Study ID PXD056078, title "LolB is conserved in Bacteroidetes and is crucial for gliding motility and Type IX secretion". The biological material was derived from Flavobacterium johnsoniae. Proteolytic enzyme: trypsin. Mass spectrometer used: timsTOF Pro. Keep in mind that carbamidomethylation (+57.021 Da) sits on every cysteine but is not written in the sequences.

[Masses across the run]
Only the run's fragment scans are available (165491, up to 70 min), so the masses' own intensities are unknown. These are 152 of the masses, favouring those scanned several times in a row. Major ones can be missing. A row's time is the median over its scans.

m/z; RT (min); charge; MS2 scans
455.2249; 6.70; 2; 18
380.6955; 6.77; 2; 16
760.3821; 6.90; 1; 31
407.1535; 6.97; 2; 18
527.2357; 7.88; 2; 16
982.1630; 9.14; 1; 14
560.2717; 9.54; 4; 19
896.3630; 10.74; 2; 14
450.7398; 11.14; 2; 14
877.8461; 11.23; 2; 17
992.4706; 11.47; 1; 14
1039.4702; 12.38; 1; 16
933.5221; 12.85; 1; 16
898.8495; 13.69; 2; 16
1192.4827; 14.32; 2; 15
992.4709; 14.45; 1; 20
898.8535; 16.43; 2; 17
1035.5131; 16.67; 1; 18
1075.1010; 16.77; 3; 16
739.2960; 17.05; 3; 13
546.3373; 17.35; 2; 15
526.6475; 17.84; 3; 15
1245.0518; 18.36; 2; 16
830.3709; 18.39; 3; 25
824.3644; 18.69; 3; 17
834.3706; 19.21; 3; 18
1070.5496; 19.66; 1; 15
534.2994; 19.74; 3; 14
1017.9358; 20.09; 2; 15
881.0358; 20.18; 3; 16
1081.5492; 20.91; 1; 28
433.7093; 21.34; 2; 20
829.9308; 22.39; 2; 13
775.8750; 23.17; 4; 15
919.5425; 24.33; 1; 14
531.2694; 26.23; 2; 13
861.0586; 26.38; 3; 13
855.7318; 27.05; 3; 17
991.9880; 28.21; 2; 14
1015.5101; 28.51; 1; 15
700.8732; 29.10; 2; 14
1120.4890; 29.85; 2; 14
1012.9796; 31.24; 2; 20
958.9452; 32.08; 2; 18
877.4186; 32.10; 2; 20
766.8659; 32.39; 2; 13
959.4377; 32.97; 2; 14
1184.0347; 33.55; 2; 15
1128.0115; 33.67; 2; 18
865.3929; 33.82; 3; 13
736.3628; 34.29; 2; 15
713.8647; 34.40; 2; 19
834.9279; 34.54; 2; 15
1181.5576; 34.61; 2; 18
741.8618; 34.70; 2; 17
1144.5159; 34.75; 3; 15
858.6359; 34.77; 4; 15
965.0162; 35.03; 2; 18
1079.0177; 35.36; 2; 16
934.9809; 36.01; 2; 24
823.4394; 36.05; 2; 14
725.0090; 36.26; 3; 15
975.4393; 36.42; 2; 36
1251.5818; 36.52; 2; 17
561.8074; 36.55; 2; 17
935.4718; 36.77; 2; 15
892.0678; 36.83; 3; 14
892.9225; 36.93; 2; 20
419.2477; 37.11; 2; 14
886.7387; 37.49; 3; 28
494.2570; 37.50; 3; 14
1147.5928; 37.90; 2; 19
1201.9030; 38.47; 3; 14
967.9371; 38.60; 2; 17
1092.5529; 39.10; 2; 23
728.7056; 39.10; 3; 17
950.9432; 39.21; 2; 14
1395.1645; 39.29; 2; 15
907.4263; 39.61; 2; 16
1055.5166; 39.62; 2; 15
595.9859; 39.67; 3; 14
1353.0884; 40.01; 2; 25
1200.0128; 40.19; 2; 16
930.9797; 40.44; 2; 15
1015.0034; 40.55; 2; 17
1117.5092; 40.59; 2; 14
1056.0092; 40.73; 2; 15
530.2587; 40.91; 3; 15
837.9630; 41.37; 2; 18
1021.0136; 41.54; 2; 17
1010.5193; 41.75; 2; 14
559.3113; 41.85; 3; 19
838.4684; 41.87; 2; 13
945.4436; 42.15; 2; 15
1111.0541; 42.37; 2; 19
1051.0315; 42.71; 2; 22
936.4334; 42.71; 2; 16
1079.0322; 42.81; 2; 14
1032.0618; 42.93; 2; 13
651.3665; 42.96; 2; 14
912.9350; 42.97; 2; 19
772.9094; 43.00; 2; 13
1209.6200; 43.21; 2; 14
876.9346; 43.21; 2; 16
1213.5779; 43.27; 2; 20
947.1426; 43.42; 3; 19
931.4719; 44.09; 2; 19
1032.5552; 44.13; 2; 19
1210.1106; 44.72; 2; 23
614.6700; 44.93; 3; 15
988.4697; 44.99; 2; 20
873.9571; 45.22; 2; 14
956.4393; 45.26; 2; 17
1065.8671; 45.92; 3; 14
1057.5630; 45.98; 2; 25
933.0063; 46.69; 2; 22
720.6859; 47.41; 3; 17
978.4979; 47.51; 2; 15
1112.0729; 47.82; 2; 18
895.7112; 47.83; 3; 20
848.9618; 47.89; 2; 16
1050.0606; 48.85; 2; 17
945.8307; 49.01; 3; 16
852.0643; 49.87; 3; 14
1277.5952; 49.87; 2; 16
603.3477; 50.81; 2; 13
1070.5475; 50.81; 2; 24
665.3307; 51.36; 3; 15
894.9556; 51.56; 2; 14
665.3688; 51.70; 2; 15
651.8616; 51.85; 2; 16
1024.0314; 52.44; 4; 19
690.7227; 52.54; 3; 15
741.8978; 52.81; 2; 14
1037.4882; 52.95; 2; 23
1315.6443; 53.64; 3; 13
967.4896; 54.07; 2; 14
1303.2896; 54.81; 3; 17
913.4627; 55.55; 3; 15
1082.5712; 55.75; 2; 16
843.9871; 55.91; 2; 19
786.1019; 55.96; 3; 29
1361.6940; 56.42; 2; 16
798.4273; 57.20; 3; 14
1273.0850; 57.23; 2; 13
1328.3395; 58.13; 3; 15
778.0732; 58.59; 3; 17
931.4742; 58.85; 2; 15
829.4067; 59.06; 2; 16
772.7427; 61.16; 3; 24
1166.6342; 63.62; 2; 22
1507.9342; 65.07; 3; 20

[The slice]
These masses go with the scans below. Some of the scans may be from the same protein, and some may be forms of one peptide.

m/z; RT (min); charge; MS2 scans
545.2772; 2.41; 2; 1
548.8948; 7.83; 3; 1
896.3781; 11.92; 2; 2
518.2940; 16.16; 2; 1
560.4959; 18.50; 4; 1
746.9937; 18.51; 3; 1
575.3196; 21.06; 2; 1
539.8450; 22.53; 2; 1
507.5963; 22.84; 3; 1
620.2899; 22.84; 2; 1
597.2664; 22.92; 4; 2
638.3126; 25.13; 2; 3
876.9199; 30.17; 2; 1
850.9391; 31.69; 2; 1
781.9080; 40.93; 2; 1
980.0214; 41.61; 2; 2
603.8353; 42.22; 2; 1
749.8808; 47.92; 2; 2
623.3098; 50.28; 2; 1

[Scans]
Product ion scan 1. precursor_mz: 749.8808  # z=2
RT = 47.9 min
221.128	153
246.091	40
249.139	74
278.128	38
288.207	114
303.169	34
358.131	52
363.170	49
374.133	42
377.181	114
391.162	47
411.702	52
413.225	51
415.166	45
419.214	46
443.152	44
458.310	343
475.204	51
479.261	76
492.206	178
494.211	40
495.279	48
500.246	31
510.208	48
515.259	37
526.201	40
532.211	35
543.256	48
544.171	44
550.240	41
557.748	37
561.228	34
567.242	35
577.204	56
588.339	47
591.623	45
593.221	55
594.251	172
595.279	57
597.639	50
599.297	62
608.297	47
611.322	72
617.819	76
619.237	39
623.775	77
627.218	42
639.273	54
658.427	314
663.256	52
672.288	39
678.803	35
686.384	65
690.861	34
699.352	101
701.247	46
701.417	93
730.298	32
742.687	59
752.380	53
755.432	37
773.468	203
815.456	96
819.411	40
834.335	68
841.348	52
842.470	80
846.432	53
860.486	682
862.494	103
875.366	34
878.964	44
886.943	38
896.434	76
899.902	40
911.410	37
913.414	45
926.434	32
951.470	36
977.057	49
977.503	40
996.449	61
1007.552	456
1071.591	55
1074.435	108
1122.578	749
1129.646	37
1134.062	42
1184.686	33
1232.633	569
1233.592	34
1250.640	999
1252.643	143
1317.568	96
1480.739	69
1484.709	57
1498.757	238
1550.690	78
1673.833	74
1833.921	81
Peak identities: y2 = 288.207, y4 = 458.310, y6 = 658.427, y8 = 860.486, y9 = 1007.552, y10 = 1122.578, y11 = 1250.640, y12²⁺ = 699.352, b3 = 377.181, b4 = 492.206, b5 = 639.273, b7 = 841.348, y7-H2O = 755.432, y8-H2O = 842.470, y9-H2O²⁺ = 495.279, y11-H2O = 1232.633, y11-NH3 = 1233.592, a2 = 221.128, precursor = 1498.757, int. FQD = 391.162
Top hit: TFQDFSDSLGILR (0.99)
Source protein: D-lactate dehydrogenase (Cytochrome) (Fjoh_2129, A5FI06)

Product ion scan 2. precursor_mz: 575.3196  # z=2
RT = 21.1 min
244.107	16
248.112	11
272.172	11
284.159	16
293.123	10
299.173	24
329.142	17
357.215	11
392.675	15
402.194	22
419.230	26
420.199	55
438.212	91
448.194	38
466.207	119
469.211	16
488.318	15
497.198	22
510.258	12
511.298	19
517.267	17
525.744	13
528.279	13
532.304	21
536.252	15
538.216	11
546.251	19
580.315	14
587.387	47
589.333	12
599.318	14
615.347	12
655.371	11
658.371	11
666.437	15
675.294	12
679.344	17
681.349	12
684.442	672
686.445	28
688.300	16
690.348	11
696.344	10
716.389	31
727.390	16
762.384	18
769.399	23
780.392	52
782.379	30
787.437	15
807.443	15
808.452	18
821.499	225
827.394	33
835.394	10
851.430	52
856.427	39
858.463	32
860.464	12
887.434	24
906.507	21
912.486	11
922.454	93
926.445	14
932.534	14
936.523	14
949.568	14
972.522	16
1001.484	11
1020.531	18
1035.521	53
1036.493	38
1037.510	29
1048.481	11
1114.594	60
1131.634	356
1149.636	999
Peak identities: y4 = 488.318, y5 = 587.387, y6 = 684.442, y7 = 821.499, y8 = 949.568, b3 = 329.142, b4 = 466.207, y6-H2O = 666.437, y8-NH3 = 932.534, b4-H2O = 448.194, a4 = 438.212, precursor = 1149.636, int. PVS = 284.159
Top hit: EAQHPVSILR (0.99)
Source protein: D-lactate dehydrogenase (Cytochrome) (Fjoh_2129, A5FI06)

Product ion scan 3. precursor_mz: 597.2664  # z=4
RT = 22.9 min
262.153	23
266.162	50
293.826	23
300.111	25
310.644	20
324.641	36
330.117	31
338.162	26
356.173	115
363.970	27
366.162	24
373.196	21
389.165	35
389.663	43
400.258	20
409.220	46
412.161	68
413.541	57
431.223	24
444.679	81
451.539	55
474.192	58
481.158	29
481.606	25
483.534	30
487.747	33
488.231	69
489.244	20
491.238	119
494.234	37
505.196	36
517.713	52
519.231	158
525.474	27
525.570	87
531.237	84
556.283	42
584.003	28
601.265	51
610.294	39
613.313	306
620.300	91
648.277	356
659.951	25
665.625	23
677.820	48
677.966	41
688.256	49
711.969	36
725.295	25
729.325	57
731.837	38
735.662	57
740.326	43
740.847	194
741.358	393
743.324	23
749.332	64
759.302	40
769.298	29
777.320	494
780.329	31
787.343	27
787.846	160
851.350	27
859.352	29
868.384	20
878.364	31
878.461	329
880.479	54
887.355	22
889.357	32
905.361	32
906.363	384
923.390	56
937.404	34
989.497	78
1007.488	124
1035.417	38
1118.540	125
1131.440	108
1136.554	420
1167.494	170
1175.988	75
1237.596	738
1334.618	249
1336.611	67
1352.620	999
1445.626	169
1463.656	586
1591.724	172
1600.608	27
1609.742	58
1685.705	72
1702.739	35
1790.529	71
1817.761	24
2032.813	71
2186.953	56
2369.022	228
Peak identities: y2 = 262.153, y3 = 409.220, y4 = 556.283, y5 = 613.313, y7 = 878.461, y8 = 1007.488, y9 = 1136.554, y10 = 1237.596, y11 = 1352.620, y11³⁺ = 451.539, y12²⁺ = 740.847, y12³⁺ = 494.234, y13 = 1609.742, b3 = 356.173, b4 = 519.231, b5 = 648.277, b5²⁺ = 324.641, b6 = 777.320, b6²⁺ = 389.165, b7 = 906.363, b8²⁺ = 517.713, b14²⁺ = 887.355, b16³⁺ = 659.951, y7-NH3²⁺ = 431.223, y8-H2O = 989.497, y9-H2O = 1118.540, y10-H2O²⁺ = 610.294, y11-H2O = 1334.618, y12-NH3 = 1463.656, y12-H2O²⁺ = 731.837, y13-H2O = 1591.724, b3-H2O = 338.162, b6-H2O = 759.302, b7-H2O²⁺ = 444.679, b9-H2O = 1131.440, b14-H2O²⁺ = 878.364, a4 = 491.238, int. HK = 266.162
Top hit: FAHYEEEQDTEEHKGFFSR (0.99)
Source protein: PAS domain S-box-containing protein (SAMN05444388_105270, A0A1M7BGP5)

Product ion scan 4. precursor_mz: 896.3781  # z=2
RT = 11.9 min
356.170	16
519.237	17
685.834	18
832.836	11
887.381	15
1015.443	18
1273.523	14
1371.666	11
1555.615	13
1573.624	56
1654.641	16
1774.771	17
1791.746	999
Against scan 3, the neutral mass is about 594.29 Da lighter. Recurring here: that scan's b3 and b4. Shifted by that mass: scan 3's y13 to 1015.443 (y8 here).
Peak identities: y8 = 1015.443, y10 = 1273.523, y12 = 1573.624, b3 = 356.170, b4 = 519.237, y12-H2O = 1555.615, precursor-H2O²⁺ = 887.381, precursor = 1791.746
Top hit: FAHYEEEQDTEEHK (0.90)
Source protein: PAS domain S-box-containing protein (SAMN05444388_105270, A0A1M7BGP5)

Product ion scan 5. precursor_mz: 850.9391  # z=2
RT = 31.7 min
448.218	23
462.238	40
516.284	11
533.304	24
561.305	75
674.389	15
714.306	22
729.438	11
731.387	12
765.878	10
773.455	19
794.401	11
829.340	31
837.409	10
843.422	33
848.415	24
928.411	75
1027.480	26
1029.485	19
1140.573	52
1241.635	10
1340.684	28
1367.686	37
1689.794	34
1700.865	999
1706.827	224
Peak identities: y4 = 448.218, y6 = 714.306, y7 = 829.340, y8 = 928.411, y9 = 1027.480, y10 = 1140.573, y12 = 1367.686, y13²⁺ = 765.878, y14²⁺ = 794.401, b4 = 462.238, b5 = 561.305, b6 = 674.389, b7 = 773.455, a5 = 533.304, precursor = 1700.865
Top hit: LGYQVLVVDHEESGR (0.99)
Source protein: D-lactate dehydrogenase (Cytochrome) (Fjoh_2129, A5FI06)

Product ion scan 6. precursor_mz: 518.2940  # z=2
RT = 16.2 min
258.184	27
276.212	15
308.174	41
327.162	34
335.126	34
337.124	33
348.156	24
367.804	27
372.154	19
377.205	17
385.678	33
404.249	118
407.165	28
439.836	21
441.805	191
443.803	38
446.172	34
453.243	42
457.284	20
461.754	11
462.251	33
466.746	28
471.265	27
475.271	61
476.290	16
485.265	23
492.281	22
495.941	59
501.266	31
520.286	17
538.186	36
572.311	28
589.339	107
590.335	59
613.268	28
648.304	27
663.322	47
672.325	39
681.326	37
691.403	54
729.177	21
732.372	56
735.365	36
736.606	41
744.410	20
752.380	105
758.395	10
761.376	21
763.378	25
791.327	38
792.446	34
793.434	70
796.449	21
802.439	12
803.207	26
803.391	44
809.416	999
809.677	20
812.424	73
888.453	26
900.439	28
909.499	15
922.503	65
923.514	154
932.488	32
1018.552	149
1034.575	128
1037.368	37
Peak identities: y3 = 404.249, y5 = 589.339, y6 = 752.380, y7 = 809.416, y8 = 922.503, y8²⁺ = 461.754, b7 = 761.376, y2-NH3 = 258.184, y4-H2O = 457.284, y5-NH3 = 572.311, y6-NH3 = 735.365, y8-NH3²⁺ = 453.243
Top hit: ILGYNAEKK (0.99)
Source protein: D-lactate dehydrogenase (Cytochrome) (Fjoh_2129, A5FI06)

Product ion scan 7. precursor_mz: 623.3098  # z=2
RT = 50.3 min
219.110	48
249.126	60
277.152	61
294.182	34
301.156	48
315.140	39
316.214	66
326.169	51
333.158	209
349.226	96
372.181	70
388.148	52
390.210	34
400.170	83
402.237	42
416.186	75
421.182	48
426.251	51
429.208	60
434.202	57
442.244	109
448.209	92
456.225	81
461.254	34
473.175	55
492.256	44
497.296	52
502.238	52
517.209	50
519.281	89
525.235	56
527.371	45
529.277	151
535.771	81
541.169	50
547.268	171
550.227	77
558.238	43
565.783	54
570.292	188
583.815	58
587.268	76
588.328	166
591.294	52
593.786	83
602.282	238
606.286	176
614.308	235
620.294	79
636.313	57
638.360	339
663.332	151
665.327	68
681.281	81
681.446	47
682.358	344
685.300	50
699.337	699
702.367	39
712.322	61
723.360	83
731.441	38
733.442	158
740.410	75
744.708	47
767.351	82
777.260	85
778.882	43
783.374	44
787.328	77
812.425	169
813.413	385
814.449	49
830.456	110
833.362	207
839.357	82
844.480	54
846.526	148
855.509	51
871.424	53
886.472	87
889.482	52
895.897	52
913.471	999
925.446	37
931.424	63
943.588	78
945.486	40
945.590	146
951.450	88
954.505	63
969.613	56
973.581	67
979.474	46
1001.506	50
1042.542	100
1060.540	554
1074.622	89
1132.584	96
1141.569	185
Peak identities: y2 = 294.182, y4 = 570.292, y5 = 699.337, y6 = 812.425, y7 = 913.471, y8 = 1060.540, b3 = 333.158, b4 = 434.202, y2-NH3 = 277.152, y8-H2O = 1042.542, b5-H2O = 529.277, precursor-H2O²⁺ = 614.308, int. IEE = 372.181
Top hit: NAFTIEEFFK (0.99)
Source protein: D-lactate dehydrogenase (Cytochrome) (Fjoh_2129, A5FI06)

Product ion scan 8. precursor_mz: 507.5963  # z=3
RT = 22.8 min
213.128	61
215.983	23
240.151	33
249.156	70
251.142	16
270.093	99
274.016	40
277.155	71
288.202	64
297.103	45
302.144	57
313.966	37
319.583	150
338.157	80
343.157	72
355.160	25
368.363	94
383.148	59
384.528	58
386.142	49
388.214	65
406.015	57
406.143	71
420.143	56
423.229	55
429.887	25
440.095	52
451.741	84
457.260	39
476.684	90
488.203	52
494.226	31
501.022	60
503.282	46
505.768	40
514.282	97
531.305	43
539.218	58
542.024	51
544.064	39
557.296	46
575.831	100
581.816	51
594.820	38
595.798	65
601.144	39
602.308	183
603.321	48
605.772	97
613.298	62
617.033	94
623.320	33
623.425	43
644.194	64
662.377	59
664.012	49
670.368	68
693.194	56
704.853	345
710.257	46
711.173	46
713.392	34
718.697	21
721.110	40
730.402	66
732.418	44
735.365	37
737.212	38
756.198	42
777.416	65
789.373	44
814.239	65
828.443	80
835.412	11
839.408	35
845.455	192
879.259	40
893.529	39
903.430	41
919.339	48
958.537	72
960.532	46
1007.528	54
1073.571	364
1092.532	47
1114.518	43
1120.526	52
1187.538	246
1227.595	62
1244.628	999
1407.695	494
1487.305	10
Peak identities: y2 = 288.202, y7 = 845.455, y7²⁺ = 423.229, y8 = 958.537, y9 = 1073.571, y11 = 1244.628, y12 = 1407.695, b2 = 277.155, y6-NH3 = 713.392, y11-NH3 = 1227.595, a2 = 249.156
Top hit: IYGNDIDKANELR (0.95)
Source protein: D-lactate dehydrogenase (Cytochrome) (Fjoh_2129, A5FI06)

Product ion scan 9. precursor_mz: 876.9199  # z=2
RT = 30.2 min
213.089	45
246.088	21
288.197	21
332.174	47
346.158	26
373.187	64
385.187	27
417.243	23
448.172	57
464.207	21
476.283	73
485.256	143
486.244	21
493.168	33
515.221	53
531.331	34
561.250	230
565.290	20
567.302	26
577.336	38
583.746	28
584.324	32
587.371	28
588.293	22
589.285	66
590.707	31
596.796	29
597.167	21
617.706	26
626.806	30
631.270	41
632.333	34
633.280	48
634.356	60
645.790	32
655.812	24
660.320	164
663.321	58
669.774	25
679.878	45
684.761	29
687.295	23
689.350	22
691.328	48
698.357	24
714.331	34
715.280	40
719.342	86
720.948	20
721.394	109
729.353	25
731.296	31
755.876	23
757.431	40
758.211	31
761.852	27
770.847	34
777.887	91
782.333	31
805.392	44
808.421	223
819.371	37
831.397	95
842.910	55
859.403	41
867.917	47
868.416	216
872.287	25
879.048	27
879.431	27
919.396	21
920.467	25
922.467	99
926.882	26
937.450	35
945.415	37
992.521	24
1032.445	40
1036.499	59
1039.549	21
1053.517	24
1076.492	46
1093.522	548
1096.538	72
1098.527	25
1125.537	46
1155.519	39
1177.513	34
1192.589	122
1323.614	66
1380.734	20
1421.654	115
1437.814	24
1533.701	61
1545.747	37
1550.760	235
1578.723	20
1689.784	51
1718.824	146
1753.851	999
Peak identities: y4 = 476.283, y5 = 577.336, y6 = 634.356, y7 = 721.394, y8 = 808.421, y9 = 922.467, y10 = 1036.499, y11 = 1093.522, y12 = 1192.589, y12²⁺ = 596.796, y13 = 1323.614, y15²⁺ = 719.342, y16 = 1550.760, b4 = 373.187, b6 = 561.250, b7 = 660.320, b9 = 831.397, b10 = 945.415, b11 = 1032.445, b17 = 1578.723, y11-NH3 = 1076.492, y12-NH3²⁺ = 588.293, precursor-H2O²⁺ = 867.917, precursor-NH3²⁺ = 868.416, int. GGM = 246.088
Top hit: AMIGGMVGNNSSGTTSIR (0.99)
Source protein: D-lactate dehydrogenase (Cytochrome) (Fjoh_2129, A5FI06)

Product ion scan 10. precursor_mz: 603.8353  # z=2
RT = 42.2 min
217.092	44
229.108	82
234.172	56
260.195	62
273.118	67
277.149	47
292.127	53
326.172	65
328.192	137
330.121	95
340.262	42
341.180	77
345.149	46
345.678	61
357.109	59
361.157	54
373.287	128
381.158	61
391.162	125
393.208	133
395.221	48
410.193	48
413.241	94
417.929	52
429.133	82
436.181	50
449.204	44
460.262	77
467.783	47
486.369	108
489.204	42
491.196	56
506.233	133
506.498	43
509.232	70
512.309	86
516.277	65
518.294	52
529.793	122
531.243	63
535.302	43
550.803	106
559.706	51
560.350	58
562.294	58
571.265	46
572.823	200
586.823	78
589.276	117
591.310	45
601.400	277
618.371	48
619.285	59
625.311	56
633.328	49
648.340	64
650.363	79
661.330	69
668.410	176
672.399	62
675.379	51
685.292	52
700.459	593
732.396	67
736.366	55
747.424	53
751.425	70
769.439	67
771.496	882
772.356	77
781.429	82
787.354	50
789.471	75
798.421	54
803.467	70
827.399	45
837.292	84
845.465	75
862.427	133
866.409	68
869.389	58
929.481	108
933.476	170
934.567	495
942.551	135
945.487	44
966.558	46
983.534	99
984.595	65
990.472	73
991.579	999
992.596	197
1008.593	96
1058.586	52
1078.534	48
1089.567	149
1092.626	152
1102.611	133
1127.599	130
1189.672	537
Peak identities: y2 = 260.195, y4 = 486.369, y5 = 601.400, y6 = 700.459, y7 = 771.496, y8 = 934.567, y8²⁺ = 467.783, y9 = 991.579, y10 = 1092.626, b3 = 273.118, b4 = 436.181, b5-H2O = 489.204, b9-H2O = 929.481, int. GYA = 292.127, int. YAVD = 449.204
Top hit: NTGYAVDILLK (0.90)
Source protein: D-lactate dehydrogenase (Cytochrome) (Fjoh_2129, A5FI06)

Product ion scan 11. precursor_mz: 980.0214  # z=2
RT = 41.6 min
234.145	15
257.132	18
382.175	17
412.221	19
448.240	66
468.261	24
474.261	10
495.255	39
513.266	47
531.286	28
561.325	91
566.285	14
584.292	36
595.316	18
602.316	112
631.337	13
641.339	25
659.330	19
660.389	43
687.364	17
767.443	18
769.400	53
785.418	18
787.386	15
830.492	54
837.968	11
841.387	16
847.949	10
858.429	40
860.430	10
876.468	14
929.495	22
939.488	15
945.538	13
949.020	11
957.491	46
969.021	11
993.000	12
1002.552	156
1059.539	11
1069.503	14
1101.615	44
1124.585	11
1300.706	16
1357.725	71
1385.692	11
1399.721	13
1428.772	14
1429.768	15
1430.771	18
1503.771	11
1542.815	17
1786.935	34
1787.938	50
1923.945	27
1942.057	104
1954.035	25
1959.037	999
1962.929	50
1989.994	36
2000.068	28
Peak identities: y2 = 234.145, y4 = 448.240, y5 = 561.325, y6 = 660.389, y8 = 830.492, y9 = 945.538, y10 = 1002.552, y11 = 1101.615, y13 = 1300.706, y14 = 1357.725, y15 = 1428.772, y19 = 1786.935, y20²⁺ = 929.495, b6 = 531.286, b7 = 602.316, b8 = 659.330, b9 = 787.386, b10 = 858.429, b11 = 957.491, b6-H2O = 513.266, b11-H2O = 939.488, a8 = 631.337, precursor = 1959.037, y15 isotope = 1429.768, y15 2nd isotope = 1430.771, y19 isotope = 1787.938
Top hit: TAGTSLAGQAVGDGLVIDVSK (0.99)
Source protein: D-lactate dehydrogenase (Cytochrome) (Fjoh_2129, A5FI06)

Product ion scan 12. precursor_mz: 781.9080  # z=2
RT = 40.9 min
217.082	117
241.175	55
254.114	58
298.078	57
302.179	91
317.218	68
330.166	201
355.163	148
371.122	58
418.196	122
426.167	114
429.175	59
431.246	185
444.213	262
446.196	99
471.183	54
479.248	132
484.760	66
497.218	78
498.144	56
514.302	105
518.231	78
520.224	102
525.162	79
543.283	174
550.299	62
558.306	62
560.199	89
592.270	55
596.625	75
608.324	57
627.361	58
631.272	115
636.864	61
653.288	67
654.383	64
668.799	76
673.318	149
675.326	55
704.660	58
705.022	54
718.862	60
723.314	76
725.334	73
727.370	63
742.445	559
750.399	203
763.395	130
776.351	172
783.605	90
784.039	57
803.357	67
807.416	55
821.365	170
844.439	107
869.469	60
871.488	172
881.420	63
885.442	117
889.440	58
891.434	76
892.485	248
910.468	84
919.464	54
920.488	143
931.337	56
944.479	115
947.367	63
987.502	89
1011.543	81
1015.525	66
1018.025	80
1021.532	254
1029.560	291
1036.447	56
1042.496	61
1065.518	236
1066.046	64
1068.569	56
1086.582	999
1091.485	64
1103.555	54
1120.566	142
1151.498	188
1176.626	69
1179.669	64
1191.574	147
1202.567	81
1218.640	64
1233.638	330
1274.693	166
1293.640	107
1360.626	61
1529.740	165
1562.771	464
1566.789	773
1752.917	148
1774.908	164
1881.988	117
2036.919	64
Peak identities: y3 = 317.218, y7 = 742.445, y8 = 871.488, y10 = 1029.560, y11 = 1086.582, y12 = 1233.638, b2 = 217.082, b3 = 330.166, b8 = 821.365, y10-H2O = 1011.543, y11-H2O = 1068.569, y12-H2O²⁺ = 608.324, b8-H2O = 803.357
Top hit: SELFGGTEPTINLGK (0.99)
Source protein: D-lactate dehydrogenase (Cytochrome) (Fjoh_2129, A5FI06)

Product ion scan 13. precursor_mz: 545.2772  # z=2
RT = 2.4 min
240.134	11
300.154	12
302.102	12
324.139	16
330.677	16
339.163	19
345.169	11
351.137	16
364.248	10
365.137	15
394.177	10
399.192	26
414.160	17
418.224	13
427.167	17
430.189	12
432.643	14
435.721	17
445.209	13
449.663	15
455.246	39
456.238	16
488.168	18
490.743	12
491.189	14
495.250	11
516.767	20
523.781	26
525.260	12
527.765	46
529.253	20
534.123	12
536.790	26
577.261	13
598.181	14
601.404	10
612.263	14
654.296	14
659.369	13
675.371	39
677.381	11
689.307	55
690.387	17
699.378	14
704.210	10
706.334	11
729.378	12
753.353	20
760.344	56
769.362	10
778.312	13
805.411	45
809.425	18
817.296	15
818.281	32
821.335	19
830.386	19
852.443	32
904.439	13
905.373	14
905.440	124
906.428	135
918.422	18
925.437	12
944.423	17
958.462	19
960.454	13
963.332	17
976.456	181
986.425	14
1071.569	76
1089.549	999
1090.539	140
Peak identities: y4 = 418.224, y6 = 675.371, y9 = 976.456, b3 = 300.154, y5-H2O = 529.253, y9-H2O = 958.462, b5-H2O = 525.260, b8-NH3²⁺ = 399.192, b9-H2O = 925.437, precursor = 1089.549
Top hit: LADDKEAAEK (0.90)
Source protein: D-lactate dehydrogenase (Cytochrome) (Fjoh_2129, A5FI06)

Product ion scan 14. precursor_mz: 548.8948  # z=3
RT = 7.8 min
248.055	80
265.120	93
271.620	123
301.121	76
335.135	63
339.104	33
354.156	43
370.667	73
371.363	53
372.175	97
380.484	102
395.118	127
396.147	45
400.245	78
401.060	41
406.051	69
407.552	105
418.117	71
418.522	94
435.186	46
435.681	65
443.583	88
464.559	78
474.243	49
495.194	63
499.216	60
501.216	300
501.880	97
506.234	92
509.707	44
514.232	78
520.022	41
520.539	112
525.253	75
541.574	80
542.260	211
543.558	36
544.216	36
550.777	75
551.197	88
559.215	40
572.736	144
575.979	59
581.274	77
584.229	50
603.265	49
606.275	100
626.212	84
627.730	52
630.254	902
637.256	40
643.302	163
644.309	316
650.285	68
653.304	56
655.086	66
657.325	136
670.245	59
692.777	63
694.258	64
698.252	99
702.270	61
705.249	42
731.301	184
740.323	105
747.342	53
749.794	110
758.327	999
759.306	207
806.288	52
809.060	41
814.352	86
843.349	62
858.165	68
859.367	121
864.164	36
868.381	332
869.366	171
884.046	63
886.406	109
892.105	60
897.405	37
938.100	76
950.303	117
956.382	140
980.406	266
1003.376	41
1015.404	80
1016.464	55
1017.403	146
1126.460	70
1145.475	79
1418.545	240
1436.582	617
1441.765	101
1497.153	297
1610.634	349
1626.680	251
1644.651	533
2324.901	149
Peak identities: y4 = 542.260, y5 = 643.302, y6 = 758.327, y7 = 886.406, y9²⁺ = 572.736, y10²⁺ = 637.256, y11 = 1436.582, b4 = 501.216, b5 = 630.254, b6 = 759.306, b12²⁺ = 749.794, y6-H2O = 740.323, y6-H2O²⁺ = 370.667, y7-H2O = 868.381, y7-NH3 = 869.366, y7-NH3²⁺ = 435.186, y8-H2O²⁺ = 499.216, y9-H2O = 1126.460, y11-H2O = 1418.545, b3-H2O = 354.156, a6 = 731.301, int. YEEE = 551.197, int. HYEE = 559.215
Top hit: AHYEEEQDTEEHK (0.99)
Source protein: PAS domain S-box-containing protein (SAMN05444388_105270, A0A1M7BGP5)

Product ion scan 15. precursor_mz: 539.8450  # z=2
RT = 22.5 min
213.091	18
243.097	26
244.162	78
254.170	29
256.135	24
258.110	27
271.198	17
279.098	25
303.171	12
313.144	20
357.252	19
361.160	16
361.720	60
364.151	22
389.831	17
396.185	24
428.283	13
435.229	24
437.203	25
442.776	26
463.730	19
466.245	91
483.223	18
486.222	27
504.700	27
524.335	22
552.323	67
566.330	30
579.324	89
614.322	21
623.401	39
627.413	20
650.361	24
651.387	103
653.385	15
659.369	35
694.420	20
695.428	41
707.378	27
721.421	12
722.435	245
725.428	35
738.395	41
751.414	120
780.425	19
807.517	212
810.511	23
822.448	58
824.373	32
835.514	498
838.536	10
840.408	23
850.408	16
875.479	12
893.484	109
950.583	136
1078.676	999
Peak identities: y2 = 244.162, y3 = 357.252, y4 = 428.283, b5 = 552.323, b6 = 651.387, b7 = 722.435, b7²⁺ = 361.720, b8 = 835.514, a6 = 623.401, a8 = 807.517, precursor = 1078.676, int. PNAVAL = 566.330
Top hit: IRPNAVALPK (0.45) / IRPNAVAIPK (0.45)
The sequence fits with Ile and with Leu.
Source protein: D-lactate dehydrogenase (Cytochrome) (Fjoh_2129, A5FI06)
Likely interfering peptide: DAAATAIYGAR, 2+, precursor 540.28. Ions: b3 = 258.110, y5 = 579.324, y6 = 650.361, y8 = 822.448, y9 = 893.484

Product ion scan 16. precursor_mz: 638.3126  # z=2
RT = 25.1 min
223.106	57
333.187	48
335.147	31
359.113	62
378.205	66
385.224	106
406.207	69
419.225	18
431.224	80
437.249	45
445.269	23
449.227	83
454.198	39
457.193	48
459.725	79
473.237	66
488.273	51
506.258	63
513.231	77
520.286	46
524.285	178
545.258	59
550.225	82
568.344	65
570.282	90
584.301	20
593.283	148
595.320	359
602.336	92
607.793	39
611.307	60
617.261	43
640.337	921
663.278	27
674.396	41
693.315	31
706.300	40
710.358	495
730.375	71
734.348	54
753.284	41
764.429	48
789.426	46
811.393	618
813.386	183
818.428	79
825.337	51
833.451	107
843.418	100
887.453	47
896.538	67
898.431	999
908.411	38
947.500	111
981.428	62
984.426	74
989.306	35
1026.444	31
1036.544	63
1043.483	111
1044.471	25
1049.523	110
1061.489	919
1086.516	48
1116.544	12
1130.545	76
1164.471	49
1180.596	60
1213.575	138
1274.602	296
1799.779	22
Peak identities: y3 = 437.249, y4 = 524.285, y5 = 595.320, y6 = 710.358, y7 = 811.393, y7²⁺ = 406.207, y8 = 898.431, y9 = 1061.489, b3 = 378.205, y6-NH3 = 693.315, y9-H2O = 1043.483, y9-NH3 = 1044.471, b7-H2O = 734.348
Top hit: TLYSTDASVYR (0.99)
Source protein: D-lactate dehydrogenase (Cytochrome) (Fjoh_2129, A5FI06)

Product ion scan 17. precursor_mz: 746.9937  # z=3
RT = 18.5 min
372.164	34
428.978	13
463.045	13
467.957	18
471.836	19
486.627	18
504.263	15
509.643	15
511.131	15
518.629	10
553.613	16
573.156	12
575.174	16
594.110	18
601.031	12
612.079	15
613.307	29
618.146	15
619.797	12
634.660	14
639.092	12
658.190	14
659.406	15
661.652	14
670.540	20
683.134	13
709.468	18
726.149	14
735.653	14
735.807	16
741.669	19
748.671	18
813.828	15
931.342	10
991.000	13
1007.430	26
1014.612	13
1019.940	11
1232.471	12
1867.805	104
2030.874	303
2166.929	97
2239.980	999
Peak identities: y5 = 613.307, y8²⁺ = 504.263, y15 = 1867.805, y16 = 2030.874, b3 = 372.164, b10 = 1232.471, b13²⁺ = 813.828, y16-NH3²⁺ = 1007.430
Top hit: AHYEEEQDTEEHKGFFSR (0.45)
Source protein: PAS domain S-box-containing protein (SAMN05444388_105270, A0A1M7BGP5), if the peptide is right

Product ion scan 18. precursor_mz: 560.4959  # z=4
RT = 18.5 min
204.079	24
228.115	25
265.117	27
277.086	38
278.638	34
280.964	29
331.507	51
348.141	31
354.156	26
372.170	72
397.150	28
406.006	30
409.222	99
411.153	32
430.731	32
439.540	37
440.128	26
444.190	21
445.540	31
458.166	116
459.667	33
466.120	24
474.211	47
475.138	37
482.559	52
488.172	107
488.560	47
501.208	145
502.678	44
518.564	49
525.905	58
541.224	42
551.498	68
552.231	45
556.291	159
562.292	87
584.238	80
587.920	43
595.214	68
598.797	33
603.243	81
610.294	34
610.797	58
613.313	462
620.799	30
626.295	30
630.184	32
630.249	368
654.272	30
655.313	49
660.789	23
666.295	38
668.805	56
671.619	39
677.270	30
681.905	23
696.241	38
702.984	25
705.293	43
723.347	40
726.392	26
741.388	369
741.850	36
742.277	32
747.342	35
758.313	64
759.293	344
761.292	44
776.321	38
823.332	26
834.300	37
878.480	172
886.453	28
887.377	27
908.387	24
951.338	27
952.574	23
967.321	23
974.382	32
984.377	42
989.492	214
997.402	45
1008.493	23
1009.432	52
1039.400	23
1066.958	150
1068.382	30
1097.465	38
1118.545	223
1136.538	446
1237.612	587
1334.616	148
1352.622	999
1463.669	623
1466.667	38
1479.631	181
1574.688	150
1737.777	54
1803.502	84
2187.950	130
Compared with scan 3, this peptide measures about 147.08 Da lighter. Shared peaks include that scan's y3, y4, y5, y7, y9, y10 and y11. Moved by the same mass: that scan's b6 to 630.249 (b5 here), b7 to 759.293 (b6 here).
Peak identities: y3 = 409.222, y4 = 556.291, y5 = 613.313, y7 = 878.480, y9 = 1136.538, y10 = 1237.612, y11 = 1352.622, b3 = 372.170, b4 = 501.208, b5 = 630.249, b6 = 759.293, b7²⁺ = 444.190, b9²⁺ = 552.231, y7-H2O²⁺ = 430.731, y8-H2O = 989.492, y9-H2O = 1118.545, y10-H2O²⁺ = 610.294, y10-NH3²⁺ = 610.797, y11-H2O = 1334.616, y12-NH3 = 1463.669, b3-H2O = 354.156, b8-H2O = 984.377
Top hit: AHYEEEQDTEEHKGFFSR (0.98)
Source protein: PAS domain S-box-containing protein (SAMN05444388_105270, A0A1M7BGP5)

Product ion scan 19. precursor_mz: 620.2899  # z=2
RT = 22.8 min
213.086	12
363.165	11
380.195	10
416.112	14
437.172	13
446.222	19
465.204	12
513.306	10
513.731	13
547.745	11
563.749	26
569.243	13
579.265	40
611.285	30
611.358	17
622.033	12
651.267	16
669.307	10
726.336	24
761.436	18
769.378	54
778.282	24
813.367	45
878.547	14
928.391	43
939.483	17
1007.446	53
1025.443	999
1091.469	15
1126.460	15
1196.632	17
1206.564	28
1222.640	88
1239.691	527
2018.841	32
Peak identities: y5 = 579.265, y6 = 726.336, y7 = 813.367, y8 = 928.391, y9 = 1025.443, y10²⁺ = 563.749, y9-H2O = 1007.446, precursor-H2O²⁺ = 611.285, int. PD = 213.086
Top hit: ITPDSFSDETK (0.99)
Source protein: D-lactate dehydrogenase (Cytochrome) (Fjoh_2129, A5FI06)

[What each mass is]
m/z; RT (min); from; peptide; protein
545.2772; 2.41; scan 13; LADDKEAAEK; D-lactate dehydrogenase (Cytochrome) (A5FI06)
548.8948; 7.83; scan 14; AHYEEEQDTEEHK; PAS domain S-box-containing protein (A0A1M7BGP5)
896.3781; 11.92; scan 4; FAHYEEEQDTEEHK; PAS domain S-box-containing protein (A0A1M7BGP5)
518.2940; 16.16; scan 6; ILGYNAEKK; D-lactate dehydrogenase (Cytochrome) (A5FI06)
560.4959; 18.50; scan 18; AHYEEEQDTEEHKGFFSR; PAS domain S-box-containing protein (A0A1M7BGP5)
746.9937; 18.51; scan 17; AHYEEEQDTEEHKGFFSR (only a guess); PAS domain S-box-containing protein (A0A1M7BGP5), if the peptide is right
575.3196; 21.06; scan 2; EAQHPVSILR; D-lactate dehydrogenase (Cytochrome) (A5FI06)
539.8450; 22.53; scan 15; IRPNAVALPK (I or L uncertain); D-lactate dehydrogenase (Cytochrome) (A5FI06)
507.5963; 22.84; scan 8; IYGNDIDKANELR; D-lactate dehydrogenase (Cytochrome) (A5FI06)
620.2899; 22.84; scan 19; ITPDSFSDETK; D-lactate dehydrogenase (Cytochrome) (A5FI06)
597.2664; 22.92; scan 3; FAHYEEEQDTEEHKGFFSR; PAS domain S-box-containing protein (A0A1M7BGP5)
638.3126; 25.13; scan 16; TLYSTDASVYR; D-lactate dehydrogenase (Cytochrome) (A5FI06)
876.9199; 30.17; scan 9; AMIGGMVGNNSSGTTSIR; D-lactate dehydrogenase (Cytochrome) (A5FI06)
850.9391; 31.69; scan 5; LGYQVLVVDHEESGR; D-lactate dehydrogenase (Cytochrome) (A5FI06)
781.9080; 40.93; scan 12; SELFGGTEPTINLGK; D-lactate dehydrogenase (Cytochrome) (A5FI06)
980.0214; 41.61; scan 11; TAGTSLAGQAVGDGLVIDVSK; D-lactate dehydrogenase (Cytochrome) (A5FI06)
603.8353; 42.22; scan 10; NTGYAVDILLK; D-lactate dehydrogenase (Cytochrome) (A5FI06)
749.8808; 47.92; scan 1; TFQDFSDSLGILR; D-lactate dehydrogenase (Cytochrome) (A5FI06)
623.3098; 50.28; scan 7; NAFTIEEFFK; D-lactate dehydrogenase (Cytochrome) (A5FI06)

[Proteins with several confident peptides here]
- Scans 1, 2, 5, 6, 7, 8, 9, 10, 11, 12, 13, 15, 16 and 19: 14 peptides of D-lactate dehydrogenase (Cytochrome) (Fjoh_2129, A5FI06). These scans cover residues 26-46, 69-89, 94-102, 136-153, 227-252, 374-386, 547-559, 757-771, 821-830, 834-843, 851-861 and 955-964 of its 968 residues.
- Scans 3, 4, 14 and 18: 4 peptides of PAS domain S-box-containing protein (SAMN05444388_105270, A0A1M7BGP5). These scans cover residues 186-204 of its 208 residues. Scan 17 may belong here too.